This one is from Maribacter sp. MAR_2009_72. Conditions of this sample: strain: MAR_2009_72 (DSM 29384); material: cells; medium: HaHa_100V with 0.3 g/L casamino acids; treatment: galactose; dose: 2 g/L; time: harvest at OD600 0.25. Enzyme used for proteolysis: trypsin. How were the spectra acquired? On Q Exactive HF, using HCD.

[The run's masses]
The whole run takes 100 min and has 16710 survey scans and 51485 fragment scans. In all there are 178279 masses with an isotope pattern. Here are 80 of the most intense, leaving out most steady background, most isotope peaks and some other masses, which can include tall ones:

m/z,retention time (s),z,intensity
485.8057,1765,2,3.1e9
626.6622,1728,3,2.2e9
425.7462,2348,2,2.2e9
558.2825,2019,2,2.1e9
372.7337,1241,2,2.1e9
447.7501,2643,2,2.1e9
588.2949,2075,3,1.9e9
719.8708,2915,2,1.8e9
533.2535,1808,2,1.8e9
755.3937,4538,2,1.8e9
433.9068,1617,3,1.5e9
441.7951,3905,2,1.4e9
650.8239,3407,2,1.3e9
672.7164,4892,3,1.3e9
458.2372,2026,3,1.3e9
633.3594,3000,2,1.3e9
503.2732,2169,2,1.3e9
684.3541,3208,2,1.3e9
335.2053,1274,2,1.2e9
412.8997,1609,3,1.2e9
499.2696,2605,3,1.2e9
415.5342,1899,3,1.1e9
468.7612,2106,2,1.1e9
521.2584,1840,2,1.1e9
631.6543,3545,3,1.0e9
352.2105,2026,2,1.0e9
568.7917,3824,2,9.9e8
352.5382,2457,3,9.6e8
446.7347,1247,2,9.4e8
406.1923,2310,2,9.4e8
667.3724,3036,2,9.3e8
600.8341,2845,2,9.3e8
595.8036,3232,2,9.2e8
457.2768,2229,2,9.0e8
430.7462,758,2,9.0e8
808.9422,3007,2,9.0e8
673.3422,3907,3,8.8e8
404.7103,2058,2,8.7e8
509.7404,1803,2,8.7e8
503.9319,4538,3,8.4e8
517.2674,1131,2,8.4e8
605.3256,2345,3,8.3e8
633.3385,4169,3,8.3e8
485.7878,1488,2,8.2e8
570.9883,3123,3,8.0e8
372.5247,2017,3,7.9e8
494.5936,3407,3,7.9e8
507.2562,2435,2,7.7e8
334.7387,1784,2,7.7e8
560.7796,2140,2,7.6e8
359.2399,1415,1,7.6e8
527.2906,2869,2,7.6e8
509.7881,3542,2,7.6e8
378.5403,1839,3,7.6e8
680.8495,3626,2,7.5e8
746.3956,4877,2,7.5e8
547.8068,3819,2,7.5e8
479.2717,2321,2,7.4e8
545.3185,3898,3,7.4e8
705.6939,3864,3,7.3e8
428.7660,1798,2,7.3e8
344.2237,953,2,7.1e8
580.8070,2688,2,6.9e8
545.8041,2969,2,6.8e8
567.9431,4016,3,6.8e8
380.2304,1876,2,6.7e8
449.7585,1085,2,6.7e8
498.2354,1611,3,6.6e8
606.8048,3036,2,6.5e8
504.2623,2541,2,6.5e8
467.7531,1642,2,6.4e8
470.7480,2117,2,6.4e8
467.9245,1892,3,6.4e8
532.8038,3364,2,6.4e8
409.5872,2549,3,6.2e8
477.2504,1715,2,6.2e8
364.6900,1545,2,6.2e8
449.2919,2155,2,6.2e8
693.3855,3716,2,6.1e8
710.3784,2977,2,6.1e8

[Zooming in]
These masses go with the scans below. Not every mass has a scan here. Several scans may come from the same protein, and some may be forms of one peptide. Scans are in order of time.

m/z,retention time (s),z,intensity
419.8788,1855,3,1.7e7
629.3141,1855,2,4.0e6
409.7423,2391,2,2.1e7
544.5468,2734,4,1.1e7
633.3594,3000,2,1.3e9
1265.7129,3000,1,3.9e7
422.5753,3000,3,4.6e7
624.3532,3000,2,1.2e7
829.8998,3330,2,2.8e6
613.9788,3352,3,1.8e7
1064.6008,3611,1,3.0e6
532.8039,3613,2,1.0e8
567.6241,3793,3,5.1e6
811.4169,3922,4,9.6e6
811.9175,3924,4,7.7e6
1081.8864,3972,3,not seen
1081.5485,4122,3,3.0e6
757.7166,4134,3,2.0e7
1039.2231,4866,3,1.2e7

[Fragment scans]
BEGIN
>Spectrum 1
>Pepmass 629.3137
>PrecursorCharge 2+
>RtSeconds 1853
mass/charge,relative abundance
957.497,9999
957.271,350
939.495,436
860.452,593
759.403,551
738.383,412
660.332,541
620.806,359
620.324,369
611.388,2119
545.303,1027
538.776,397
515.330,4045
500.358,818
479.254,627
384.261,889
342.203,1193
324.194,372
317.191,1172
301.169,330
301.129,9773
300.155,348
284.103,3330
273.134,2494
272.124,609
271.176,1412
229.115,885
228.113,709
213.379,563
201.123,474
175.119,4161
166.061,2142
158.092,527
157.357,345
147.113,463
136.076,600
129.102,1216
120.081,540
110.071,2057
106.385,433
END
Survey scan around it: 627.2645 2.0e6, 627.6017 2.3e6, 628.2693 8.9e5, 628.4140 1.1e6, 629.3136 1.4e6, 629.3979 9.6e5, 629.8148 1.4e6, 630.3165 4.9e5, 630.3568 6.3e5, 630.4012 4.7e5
Interpreted peaks:
- 175.119: y1 +R
- 317.191: y3 +AA
- 545.303: y5 +ID
- 660.332: y6 +D
- 759.403: y7 +V
- 860.452: y8 +T
- 957.497: y9 +P
- 479.254: y9++
- 301.129: b2 +YH
- 158.092: y1-NH3
- 939.495: y9-H2O
- 538.776: y10-H2O++
- 273.134: a2
- 620.806: precursor-NH3++
- 201.123: internal-TV
- 300.155: internal-IDA
- 110.071: immonium H
- 136.076: immonium Y
Suggested sequence: YHPTVDIDAAR
Assignment confidence: 99%

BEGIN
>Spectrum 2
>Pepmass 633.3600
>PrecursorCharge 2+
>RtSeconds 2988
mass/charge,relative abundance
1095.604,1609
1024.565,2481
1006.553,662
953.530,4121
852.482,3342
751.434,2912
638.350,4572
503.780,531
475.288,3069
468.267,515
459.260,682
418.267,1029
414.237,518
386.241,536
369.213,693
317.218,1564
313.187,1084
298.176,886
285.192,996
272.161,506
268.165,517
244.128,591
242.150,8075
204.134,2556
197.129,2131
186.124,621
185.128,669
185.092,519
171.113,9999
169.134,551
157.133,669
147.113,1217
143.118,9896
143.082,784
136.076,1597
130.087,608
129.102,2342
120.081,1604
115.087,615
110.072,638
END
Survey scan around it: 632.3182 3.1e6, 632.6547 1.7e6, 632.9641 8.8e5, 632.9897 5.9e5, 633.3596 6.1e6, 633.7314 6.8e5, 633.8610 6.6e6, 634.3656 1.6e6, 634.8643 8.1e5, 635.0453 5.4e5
Interpreted peaks:
- 147.113: y1 +K
- 204.134: y2 +G
- 317.218: y3 +L
- 418.267: y4 +T
- 475.288: y5 +G
- 638.350: y6 +Y
- 751.434: y7 +L
- 852.482: y8 +T
- 953.530: y9 +T
- 1024.565: y10 +A
- 1095.604: y11 +A
- 171.113: b2 +GL
- 242.150: b3 +A
- 313.187: b4 +A
- 414.237: b5 +T
- 129.102: y1-H2O
- 130.087: y1-NH3
- 186.124: y2-H2O
- 468.267: y9-H2O++
- 1006.553: y10-H2O
- 503.780: y10-H2O++
- 143.118: a2
- 285.192: a4
- 386.241: a5
- 115.087: internal-AA-CO
- 143.082: internal-AA
- 157.133: internal-LA-CO
- 185.128: internal-LA
- 244.128: internal-AAT
- 272.161: internal-GTL
- 136.076: immonium Y
Suggested sequence: GLAATTLYGTLGK
Assignment confidence: 99%

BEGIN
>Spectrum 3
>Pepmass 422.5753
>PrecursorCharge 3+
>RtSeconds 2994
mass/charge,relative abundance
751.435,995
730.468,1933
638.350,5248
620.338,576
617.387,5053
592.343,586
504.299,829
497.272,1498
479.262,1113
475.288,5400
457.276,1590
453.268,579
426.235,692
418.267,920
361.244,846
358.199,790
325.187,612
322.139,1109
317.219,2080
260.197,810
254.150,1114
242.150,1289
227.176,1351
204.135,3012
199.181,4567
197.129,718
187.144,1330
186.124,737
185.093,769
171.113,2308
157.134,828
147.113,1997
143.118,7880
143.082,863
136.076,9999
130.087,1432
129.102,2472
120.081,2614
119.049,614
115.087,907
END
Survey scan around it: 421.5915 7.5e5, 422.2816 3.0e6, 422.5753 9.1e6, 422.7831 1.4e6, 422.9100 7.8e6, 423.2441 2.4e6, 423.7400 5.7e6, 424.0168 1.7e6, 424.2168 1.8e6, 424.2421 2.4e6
Same neutral mass as scan 2, in a different charge state and at about the same time. The peaks in common include scan 2's b3, y1, y2, y3, y4, y5, y6 and y7.
Interpreted peaks:
- 147.113: y1 +K
- 204.135: y2 +G
- 317.219: y3 +L
- 418.267: y4 +T
- 475.288: y5 +G
- 638.350: y6 +Y
- 751.435: y7 +L
- 171.113: b2 +GL
- 242.150: b3 +A
- 129.102: y1-H2O
- 130.087: y1-NH3
- 186.124: y2-H2O
- 457.276: y5-H2O
- 620.338: y6-H2O
- 497.272: b6-H2O
- 143.118: a2
- 115.087: internal-AA-CO
- 143.082: internal-AA
- 322.139: internal-YGT
- 136.076: immonium Y
Suggested sequence: GLAATTLYGTLGK
Assignment confidence: 99%

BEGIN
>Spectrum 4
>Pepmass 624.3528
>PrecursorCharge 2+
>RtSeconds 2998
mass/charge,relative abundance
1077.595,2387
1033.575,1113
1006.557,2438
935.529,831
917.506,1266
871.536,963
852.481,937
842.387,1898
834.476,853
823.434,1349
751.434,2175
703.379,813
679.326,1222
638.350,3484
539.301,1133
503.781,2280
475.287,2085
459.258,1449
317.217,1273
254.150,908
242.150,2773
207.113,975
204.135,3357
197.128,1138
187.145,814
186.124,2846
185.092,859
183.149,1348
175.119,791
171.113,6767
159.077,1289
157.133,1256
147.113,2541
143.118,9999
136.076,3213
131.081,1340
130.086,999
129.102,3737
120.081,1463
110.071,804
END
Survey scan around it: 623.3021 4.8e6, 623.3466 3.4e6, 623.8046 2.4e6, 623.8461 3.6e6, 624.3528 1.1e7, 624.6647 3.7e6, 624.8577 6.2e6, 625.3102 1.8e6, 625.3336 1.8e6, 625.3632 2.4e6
Against scan 3, the neutral mass is about 18.01 Da lighter. The peaks in common include scan 3's b2, b3, y1, y2, y3, y5, y6 and y7.
Interpreted peaks:
- 147.113: y1 +K
- 204.135: y2 +G
- 317.217: y3 +L
- 475.287: y5 +GT
- 638.350: y6 +Y
- 751.434: y7 +L
- 852.481: y8 +T
- 1006.557: y10 +AT[Dehydrated]
- 503.781: y10++
- 1077.595: y11 +A
- 539.301: y11++
- 171.113: b2 +GL
- 242.150: b3 +A
- 129.102: y1-H2O
- 130.086: y1-NH3
- 186.124: y2-H2O
- 834.476: y8-H2O
- 917.506: y9-H2O
- 459.258: y9-H2O++
- 143.118: a2
- 131.081: internal-GT-CO
- 159.077: internal-GT
- 185.092: internal-T[Dehydrated]T
- 136.076: immonium Y
Suggested sequence: GLAAT[Dehydrated]TLYGTLGK
Assignment confidence: 75%
Alternative assignments: GLAATT[Dehydrated]LYGTLGK, probability 15%
The fragments leave the site open.

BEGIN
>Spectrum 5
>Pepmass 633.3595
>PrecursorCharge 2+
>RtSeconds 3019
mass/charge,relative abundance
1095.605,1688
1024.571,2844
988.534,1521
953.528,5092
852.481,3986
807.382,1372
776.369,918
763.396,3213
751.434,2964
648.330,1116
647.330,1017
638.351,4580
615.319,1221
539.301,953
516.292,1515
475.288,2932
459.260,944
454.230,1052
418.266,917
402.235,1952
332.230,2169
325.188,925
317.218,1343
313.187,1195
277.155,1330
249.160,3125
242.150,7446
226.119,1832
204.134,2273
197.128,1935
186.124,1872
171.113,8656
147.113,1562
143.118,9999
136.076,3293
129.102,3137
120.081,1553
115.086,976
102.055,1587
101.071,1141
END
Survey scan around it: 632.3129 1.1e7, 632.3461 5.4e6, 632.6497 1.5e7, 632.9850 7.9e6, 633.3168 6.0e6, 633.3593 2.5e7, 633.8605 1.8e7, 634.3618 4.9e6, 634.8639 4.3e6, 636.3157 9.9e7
Same neutral mass as scan 3, in a different charge state and at about the same time. The peaks in common include scan 3's b3, y1, y2, y3, y4, y5, y6 and y7.
Interpreted peaks:
- 147.113: y1 +K
- 204.134: y2 +G
- 317.218: y3 +L
- 418.266: y4 +T
- 475.288: y5 +G
- 638.351: y6 +Y
- 751.434: y7 +L
- 852.481: y8 +T
- 953.528: y9 +T
- 1024.571: y10 +A
- 1095.605: y11 +A
- 171.113: b2 +GL
- 242.150: b3 +A
- 313.187: b4 +A
- 129.102: y1-H2O
- 186.124: y2-H2O
- 539.301: y11-H2O++
- 143.118: a2
- 249.160: internal-LY-CO
- 277.155: internal-LY
- 136.076: immonium Y
Suggested sequence: GLAATTLYGTLGK
Assignment confidence: 99%
Further peaks fit a co-eluting peptide: NFRYPEIAQEMGVQGR, 3+, precursor 632.32. Ions: y5 516.292, y6 647.330, y7 776.369, b6 807.382

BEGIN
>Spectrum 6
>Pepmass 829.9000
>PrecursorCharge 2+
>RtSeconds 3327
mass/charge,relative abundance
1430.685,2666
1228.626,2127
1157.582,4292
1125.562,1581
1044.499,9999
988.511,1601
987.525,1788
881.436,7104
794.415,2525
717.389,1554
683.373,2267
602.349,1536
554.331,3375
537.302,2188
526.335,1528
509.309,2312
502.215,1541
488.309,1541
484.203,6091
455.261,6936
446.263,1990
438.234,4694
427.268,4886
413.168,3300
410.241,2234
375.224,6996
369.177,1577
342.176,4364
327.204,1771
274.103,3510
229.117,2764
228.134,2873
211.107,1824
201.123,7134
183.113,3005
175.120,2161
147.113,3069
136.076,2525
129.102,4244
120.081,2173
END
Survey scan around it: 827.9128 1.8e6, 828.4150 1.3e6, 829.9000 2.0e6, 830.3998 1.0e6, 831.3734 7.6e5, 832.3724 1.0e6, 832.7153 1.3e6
Interpreted peaks:
- 147.113: y1 +K
- 375.224: y3 +LD
- 446.263: y4 +A
- 794.415: y7 +YNA
- 881.436: y8 +S
- 1044.499: y9 +Y
- 1157.582: y10 +L
- 1228.626: y11 +A
- 1430.685: y13 +SD
- 229.117: b2 +EV
- 502.215: b5 +SDA
- 129.102: y1-H2O
- 211.107: b2-H2O
- 413.168: b4-H2O
- 484.203: b5-H2O
- 201.123: a2
- 274.103: internal-SDA
- 136.076: immonium Y
Suggested sequence: EVSDALYSYNAALDK
Assignment confidence: 99%

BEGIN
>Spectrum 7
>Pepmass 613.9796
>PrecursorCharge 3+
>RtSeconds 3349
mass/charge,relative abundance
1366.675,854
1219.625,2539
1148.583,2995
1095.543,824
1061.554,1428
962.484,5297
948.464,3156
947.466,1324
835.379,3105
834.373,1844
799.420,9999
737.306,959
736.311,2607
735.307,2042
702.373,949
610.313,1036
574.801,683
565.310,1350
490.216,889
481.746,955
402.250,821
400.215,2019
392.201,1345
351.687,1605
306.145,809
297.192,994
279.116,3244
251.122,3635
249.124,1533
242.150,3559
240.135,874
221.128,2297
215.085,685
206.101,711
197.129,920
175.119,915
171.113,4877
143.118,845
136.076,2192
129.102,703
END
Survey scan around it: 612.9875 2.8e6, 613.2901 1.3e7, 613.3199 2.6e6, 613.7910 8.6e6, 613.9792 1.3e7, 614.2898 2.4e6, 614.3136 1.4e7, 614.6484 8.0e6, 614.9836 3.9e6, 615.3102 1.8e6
Interpreted peaks:
- 175.119: y1 +R
- 402.250: y3 +LN
- 565.310: y4 +Y
- 702.373: y5 +H
- 351.687: y5++
- 799.420: y6 +P
- 400.215: y6++
- 962.484: y7 +Y
- 481.746: y7++
- 1061.554: y8 +V
- 1148.583: y9 +S
- 574.801: y9++
- 1219.625: y10 +A
- 610.313: y10++
- 1366.675: y11 +F
- 171.113: b2 +IG
- 242.150: b3 +A
- 143.118: a2
- 221.128: internal-TF-CO
- 249.124: internal-TF
- 306.145: internal-FAS
- 136.076: immonium Y
Suggested sequence: IGAMTFASVYPHYLNR
Assignment confidence: 99%
Further peaks fit a co-eluting peptide: MFLVNMEEGR, 2+, precursor 613.29. Ions: b2 279.116, b3 392.201, y6 735.307, y7 834.373, y8 947.466

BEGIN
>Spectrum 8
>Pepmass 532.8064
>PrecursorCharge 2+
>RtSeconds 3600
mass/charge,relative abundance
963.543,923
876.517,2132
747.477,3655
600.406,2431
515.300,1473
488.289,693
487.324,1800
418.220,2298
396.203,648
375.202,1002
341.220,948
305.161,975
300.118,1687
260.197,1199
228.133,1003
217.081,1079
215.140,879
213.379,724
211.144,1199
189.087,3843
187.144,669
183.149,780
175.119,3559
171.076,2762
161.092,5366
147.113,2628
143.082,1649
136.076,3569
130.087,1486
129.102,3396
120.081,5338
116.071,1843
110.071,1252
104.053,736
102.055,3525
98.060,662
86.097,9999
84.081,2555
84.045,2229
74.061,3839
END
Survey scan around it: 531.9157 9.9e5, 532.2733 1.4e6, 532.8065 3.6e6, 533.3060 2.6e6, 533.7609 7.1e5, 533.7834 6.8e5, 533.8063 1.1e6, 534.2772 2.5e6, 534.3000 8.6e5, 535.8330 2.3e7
Interpreted peaks:
- 147.113: y1 +K
- 260.197: y2 +L
- 487.324: y4 +NL
- 600.406: y5 +L
- 747.477: y6 +F
- 876.517: y7 +E
- 963.543: y8 +S
- 189.087: b2 +TS
- 129.102: y1-H2O
- 130.087: y1-NH3
- 171.076: b2-H2O
- 300.118: b3-H2O
- 74.061: a1
- 161.092: a2
- 217.081: internal-SE
- 228.133: internal-LN
- 341.220: internal-LNL
- 375.202: internal-FLN
- 488.289: internal-FLNL
- 84.045: immonium E-H2O
- 84.081: immonium K-NH3
- 86.097: immonium L/I
- 102.055: immonium E
- 120.081: immonium F
Suggested sequence: TSEFLNLLK
Assignment confidence: 90%

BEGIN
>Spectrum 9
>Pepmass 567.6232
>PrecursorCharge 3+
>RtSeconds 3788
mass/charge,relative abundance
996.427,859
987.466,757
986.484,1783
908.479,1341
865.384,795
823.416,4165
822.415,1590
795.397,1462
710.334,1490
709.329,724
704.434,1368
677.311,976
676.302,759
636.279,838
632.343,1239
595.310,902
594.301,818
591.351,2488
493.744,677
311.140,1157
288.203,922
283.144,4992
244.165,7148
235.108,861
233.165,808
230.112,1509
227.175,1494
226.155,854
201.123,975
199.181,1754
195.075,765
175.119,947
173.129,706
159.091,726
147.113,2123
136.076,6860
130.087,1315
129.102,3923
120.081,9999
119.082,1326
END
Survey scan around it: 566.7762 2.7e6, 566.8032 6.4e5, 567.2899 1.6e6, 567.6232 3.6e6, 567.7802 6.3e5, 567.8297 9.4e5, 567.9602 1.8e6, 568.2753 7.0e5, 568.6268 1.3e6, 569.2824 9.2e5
Interpreted peaks:
- 147.113: y1 +K
- 244.165: y2 +P
- 591.351: y5 +SFI
- 704.434: y6 +I
- 230.112: b2 +TQ
- 865.384: b8
- 996.427: b9 +M
- 129.102: y1-H2O
- 130.087: y1-NH3
- 226.155: y2-H2O
- 120.081: immonium F
Suggested sequence: TQMKDFGGMISFIPK as its M+1 isotope
Assignment confidence: 90%

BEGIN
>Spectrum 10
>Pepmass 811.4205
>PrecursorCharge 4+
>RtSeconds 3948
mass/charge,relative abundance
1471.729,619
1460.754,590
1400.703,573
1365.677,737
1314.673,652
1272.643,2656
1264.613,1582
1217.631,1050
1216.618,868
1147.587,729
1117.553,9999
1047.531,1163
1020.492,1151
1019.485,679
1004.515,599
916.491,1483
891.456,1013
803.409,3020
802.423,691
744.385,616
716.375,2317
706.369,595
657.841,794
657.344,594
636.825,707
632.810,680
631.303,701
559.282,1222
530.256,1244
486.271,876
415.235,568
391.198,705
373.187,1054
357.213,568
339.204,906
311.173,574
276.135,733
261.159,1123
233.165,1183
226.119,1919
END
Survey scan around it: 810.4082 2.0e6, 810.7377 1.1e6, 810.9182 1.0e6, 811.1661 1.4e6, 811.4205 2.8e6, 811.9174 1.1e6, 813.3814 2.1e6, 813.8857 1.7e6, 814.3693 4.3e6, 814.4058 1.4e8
Interpreted peaks:
- 716.375: y6
- 803.409: y7 +S
- 916.491: y8 +L
- 1047.531: y9 +M
- 1272.643: y11 +PQ
- 636.825: y11++
- 1400.703: y13 +GA
- 1471.729: y14 +A
- 891.456: y17++ +PNV
- 1147.587: b11
- 226.119: internal-GAP
- 311.173: internal-PNV
- 373.187: internal-QML
Suggested sequence: KTTMTLNVNSGVVDPNVAGAPQMLSPLEMAR as its M+1 isotope
Assignment confidence: 85%

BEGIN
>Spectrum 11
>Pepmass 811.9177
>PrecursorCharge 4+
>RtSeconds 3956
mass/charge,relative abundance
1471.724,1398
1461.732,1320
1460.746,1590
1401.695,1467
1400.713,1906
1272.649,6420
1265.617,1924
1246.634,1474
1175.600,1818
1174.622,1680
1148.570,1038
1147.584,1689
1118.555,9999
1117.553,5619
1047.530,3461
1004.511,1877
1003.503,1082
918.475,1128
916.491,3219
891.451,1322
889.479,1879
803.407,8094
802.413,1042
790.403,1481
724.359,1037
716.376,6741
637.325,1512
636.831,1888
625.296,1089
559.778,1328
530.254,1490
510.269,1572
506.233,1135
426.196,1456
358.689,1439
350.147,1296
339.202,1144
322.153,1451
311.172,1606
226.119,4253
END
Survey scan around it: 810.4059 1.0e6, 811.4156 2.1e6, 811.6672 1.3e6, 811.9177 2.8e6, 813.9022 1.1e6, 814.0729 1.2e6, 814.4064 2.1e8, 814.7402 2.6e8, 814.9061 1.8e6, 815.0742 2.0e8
Interpreted peaks:
- 506.233: y4
- 716.376: y6 +PL
- 358.689: y6++
- 803.407: y7 +S
- 916.491: y8 +L
- 1047.530: y9 +M
- 1175.600: y10 +Q
- 1272.649: y11 +P
- 636.831: y11++
- 1400.713: y13 +GA
- 1471.724: y14 +A
- 891.451: y17++ +PNV
- 790.403: b7
- 889.479: b8 +V
- 1147.584: b11 +NSG
- 1246.634: b12 +V
- 1460.746: b14 +VD
- 226.119: internal-PQ
- 311.172: internal-PNV
- 426.196: internal-VDPN
- 510.269: internal-PNVAGA
Suggested sequence: KTTMTLNVNSGVVDPNVAGAPQMLSPLEMAR as its M+3 isotope
Assignment confidence: 85%

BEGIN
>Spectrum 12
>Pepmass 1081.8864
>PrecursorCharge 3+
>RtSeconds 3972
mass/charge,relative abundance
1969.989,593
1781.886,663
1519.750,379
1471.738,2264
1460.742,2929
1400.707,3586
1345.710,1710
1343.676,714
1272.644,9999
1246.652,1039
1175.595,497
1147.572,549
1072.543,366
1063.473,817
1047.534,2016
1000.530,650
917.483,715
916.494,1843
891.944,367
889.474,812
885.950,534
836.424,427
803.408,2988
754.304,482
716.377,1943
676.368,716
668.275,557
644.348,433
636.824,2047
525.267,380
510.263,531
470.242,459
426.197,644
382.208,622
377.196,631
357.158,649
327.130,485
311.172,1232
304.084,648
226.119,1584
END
Interpreted peaks:
- 377.196: y3 +MAR
- 716.377: y6 +PLE
- 803.408: y7 +S
- 916.494: y8 +L
- 1047.534: y9 +M
- 1175.595: y10 +Q
- 1272.644: y11 +P
- 636.824: y11++
- 1343.676: y12 +A
- 1400.707: y13 +G
- 1471.738: y14 +A
- 1781.886: y17 +PNV
- 676.368: b6
- 889.474: b8 +NV
- 1147.572: b11 +NSG
- 1246.652: b12 +V
- 1345.710: b13 +V
- 1460.742: b14 +D
- 836.424: b16++ +PN
- 885.950: b17++ +V
- 1969.989: b20 +AGA
- 1072.543: b10-H2O
- 226.119: internal-PQ
- 311.172: internal-PNV
- 327.130: internal-DPN
- 357.158: internal-PQM
- 382.208: internal-PNVA
- 426.197: internal-VDPN
- 470.242: internal-PQML
- 510.263: internal-PNVAGA
Suggested sequence: KTTMTLNVNSGVVDPNVAGAPQMLSPLEMAR as its M+2 isotope
Assignment confidence: 99%

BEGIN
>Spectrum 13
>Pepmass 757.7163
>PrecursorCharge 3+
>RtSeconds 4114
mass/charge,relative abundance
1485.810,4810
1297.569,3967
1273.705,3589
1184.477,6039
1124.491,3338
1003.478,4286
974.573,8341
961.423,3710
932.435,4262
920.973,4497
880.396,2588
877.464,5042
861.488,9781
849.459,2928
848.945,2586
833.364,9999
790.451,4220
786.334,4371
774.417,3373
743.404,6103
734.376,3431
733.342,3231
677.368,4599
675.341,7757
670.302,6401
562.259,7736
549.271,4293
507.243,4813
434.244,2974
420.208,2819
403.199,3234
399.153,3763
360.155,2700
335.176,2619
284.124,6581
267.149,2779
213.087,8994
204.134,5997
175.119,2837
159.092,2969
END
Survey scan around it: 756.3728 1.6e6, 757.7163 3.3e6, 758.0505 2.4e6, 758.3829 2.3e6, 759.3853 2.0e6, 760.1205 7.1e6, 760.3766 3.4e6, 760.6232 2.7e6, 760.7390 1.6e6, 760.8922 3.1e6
Interpreted peaks:
- 204.134: y2 +GK
- 335.176: y3 +M
- 434.244: y4 +V
- 549.271: y5 +D
- 677.368: y6 +K
- 790.451: y7 +L
- 861.488: y8 +A
- 974.573: y9 +I
- 1273.705: y12 +GEI
- 1485.810: y14 +PD
- 743.404: y14++
- 848.945: y16++ +PN
- 877.464: y17++ +G
- 920.973: y18++ +S
- 284.124: b3 +APD
- 786.334: b8
- 1184.477: b12
- 1297.569: b13 +I
- 213.087: internal-PD
- 360.155: internal-PDF
- 399.153: internal-PDGE
Suggested sequence: APDFSGPNPDGEIIALKDVMGK
Assignment confidence: 99%

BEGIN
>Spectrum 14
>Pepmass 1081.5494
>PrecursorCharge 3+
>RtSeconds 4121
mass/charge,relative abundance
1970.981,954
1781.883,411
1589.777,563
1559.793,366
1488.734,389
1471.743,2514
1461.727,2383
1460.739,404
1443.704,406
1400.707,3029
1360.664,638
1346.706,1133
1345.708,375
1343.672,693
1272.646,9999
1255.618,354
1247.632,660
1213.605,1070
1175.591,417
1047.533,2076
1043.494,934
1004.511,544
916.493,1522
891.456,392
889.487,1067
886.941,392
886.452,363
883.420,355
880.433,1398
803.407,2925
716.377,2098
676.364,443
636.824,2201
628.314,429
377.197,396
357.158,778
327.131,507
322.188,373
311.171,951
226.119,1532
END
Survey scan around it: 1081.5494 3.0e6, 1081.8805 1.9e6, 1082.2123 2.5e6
Interpreted peaks:
- 377.197: y3 +MAR
- 716.377: y6 +PLE
- 803.407: y7 +S
- 916.493: y8 +L
- 1047.533: y9 +M
- 1175.591: y10 +Q
- 1272.646: y11 +P
- 636.824: y11++
- 1343.672: y12 +A
- 1400.707: y13 +G
- 1471.743: y14 +A
- 891.456: y17++ +PNV
- 676.364: b6
- 889.487: b8 +NV
- 1004.511: b9 +N[Deamidated]
- 1247.632: b12 +SGV
- 1346.706: b13 +V
- 1461.727: b14 +D
- 886.452: b17++ +PNV
- 1970.981: b20 +AGA
- 1255.618: y11-NH3
- 628.314: y11-NH3++
- 1443.704: b14-H2O
- 226.119: internal-PQ
- 311.171: internal-PNV
- 327.131: internal-DPN
- 357.158: internal-PQM
Suggested sequence: KTTMTLNVN[Deamidated]SGVVDPNVAGAPQMLSPLEMAR
Assignment confidence: 95%

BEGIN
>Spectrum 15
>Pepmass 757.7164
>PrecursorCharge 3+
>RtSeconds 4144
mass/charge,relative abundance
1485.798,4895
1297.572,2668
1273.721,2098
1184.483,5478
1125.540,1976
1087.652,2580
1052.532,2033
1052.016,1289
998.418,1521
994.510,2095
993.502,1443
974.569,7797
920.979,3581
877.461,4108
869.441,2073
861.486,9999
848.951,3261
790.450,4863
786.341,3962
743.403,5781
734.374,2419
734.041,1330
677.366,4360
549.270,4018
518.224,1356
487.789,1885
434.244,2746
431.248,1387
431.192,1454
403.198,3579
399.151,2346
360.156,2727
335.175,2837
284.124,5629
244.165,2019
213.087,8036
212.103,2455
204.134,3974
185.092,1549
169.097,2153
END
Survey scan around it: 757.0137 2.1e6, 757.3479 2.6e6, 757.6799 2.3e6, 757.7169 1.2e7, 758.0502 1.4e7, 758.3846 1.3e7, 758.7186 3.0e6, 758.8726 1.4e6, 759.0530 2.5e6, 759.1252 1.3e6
The same precursor as scan 13. Recurring here: scan 13's y8, y9, y12, y14, y14++, y16++, y17++ and y18++.
Interpreted peaks:
- 204.134: y2 +GK
- 335.175: y3 +M
- 434.244: y4 +V
- 549.270: y5 +D
- 677.366: y6 +K
- 790.450: y7 +L
- 861.486: y8 +A
- 431.248: y8++
- 974.569: y9 +I
- 487.789: y9++
- 1087.652: y10 +I
- 1273.721: y12 +GE
- 1485.798: y14 +PD
- 743.403: y14++
- 848.951: y16++ +PN
- 877.461: y17++ +G
- 920.979: y18++ +S
- 994.510: y19++ +F
- 1052.016: y20++ +D
- 734.041: y21+++ +P
- 169.097: b2 +AP
- 284.124: b3 +D
- 431.192: b4 +F
- 518.224: b5 +S
- 786.341: b8 +GPN
- 998.418: b10 +PD
- 1184.483: b12 +GE
- 1297.572: b13 +I
- 403.198: a4
- 185.092: internal-PD-CO
- 212.103: internal-PN
- 213.087: internal-PD
- 360.156: internal-PDF
- 399.151: internal-PDGE
- 734.374: y21+++ isotope
Suggested sequence: APDFSGPNPDGEIIALKDVMGK
Assignment confidence: 98%

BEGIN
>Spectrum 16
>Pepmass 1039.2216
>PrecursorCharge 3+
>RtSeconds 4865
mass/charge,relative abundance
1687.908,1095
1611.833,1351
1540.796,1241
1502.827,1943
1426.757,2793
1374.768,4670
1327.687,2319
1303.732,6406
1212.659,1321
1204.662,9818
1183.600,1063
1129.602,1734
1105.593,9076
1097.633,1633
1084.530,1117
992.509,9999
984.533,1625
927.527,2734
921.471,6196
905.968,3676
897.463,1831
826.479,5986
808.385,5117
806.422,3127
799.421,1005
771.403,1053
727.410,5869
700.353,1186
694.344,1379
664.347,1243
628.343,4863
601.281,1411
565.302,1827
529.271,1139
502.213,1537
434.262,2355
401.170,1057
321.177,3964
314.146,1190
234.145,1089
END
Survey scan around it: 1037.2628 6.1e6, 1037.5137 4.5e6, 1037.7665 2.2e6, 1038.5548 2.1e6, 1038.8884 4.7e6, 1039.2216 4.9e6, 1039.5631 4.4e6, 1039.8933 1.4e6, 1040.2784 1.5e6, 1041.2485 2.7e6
Interpreted peaks:
- 234.145: y2 +SK
- 321.177: y3 +S
- 434.262: y4 +L
- 565.302: y5 +M
- 694.344: y6 +E
- 808.385: y7 +N
- 921.471: y8 +I
- 992.509: y9 +A
- 1105.593: y10 +L
- 1204.662: y11 +V
- 1303.732: y12 +V
- 1374.768: y13 +A
- 1502.827: y14 +Q
- 1687.908: y16 +NA
- 529.271: b6
- 628.343: b7 +V
- 727.410: b8 +V
- 826.479: b9 +V
- 927.527: b10 +T
- 1097.633: b12 +GL
- 1212.659: b13 +D
- 1327.687: b14 +D
- 664.347: b14++
- 1426.757: b15 +V
- 1540.796: b16 +N
- 1611.833: b17 +A
- 806.422: b17++
- 905.968: b19++ +QA
- 897.463: b19-NH3++
- 314.146: internal-NAQ
- 401.170: internal-GLDD
Suggested sequence: KAGSNAVVVTGLDDVNAQAVVLAINEMLSSK as its M+2 isotope
Assignment confidence: 99%

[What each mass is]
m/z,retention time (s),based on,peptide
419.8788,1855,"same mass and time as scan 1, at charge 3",YHPTVDIDAAR
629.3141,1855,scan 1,YHPTVDIDAAR
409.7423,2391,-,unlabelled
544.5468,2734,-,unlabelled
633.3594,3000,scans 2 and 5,GLAATTLYGTLGK
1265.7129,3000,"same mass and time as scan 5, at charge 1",GLAATTLYGTLGK
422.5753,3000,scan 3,GLAATTLYGTLGK
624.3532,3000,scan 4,GLAAT[Dehydrated]TLYGTLGK (site uncertain)
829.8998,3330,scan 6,EVSDALYSYNAALDK
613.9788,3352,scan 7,IGAMTFASVYPHYLNR
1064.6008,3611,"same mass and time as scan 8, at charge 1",TSEFLNLLK
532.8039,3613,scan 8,TSEFLNLLK
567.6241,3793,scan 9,TQMKDFGGMISFIPK as its M+1 isotope
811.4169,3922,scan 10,KTTMTLNVNSGVVDPNVAGAPQMLSPLEMAR as its M+1 isotope
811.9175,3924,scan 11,KTTMTLNVNSGVVDPNVAGAPQMLSPLEMAR as its M+3 isotope
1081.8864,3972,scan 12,KTTMTLNVNSGVVDPNVAGAPQMLSPLEMAR as its M+2 isotope
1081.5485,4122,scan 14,KTTMTLNVN[Deamidated]SGVVDPNVAGAPQMLSPLEMAR
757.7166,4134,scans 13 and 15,APDFSGPNPDGEIIALKDVMGK
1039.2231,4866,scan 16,KAGSNAVVVTGLDDVNAQAVVLAINEMLSSK as its M+2 isotope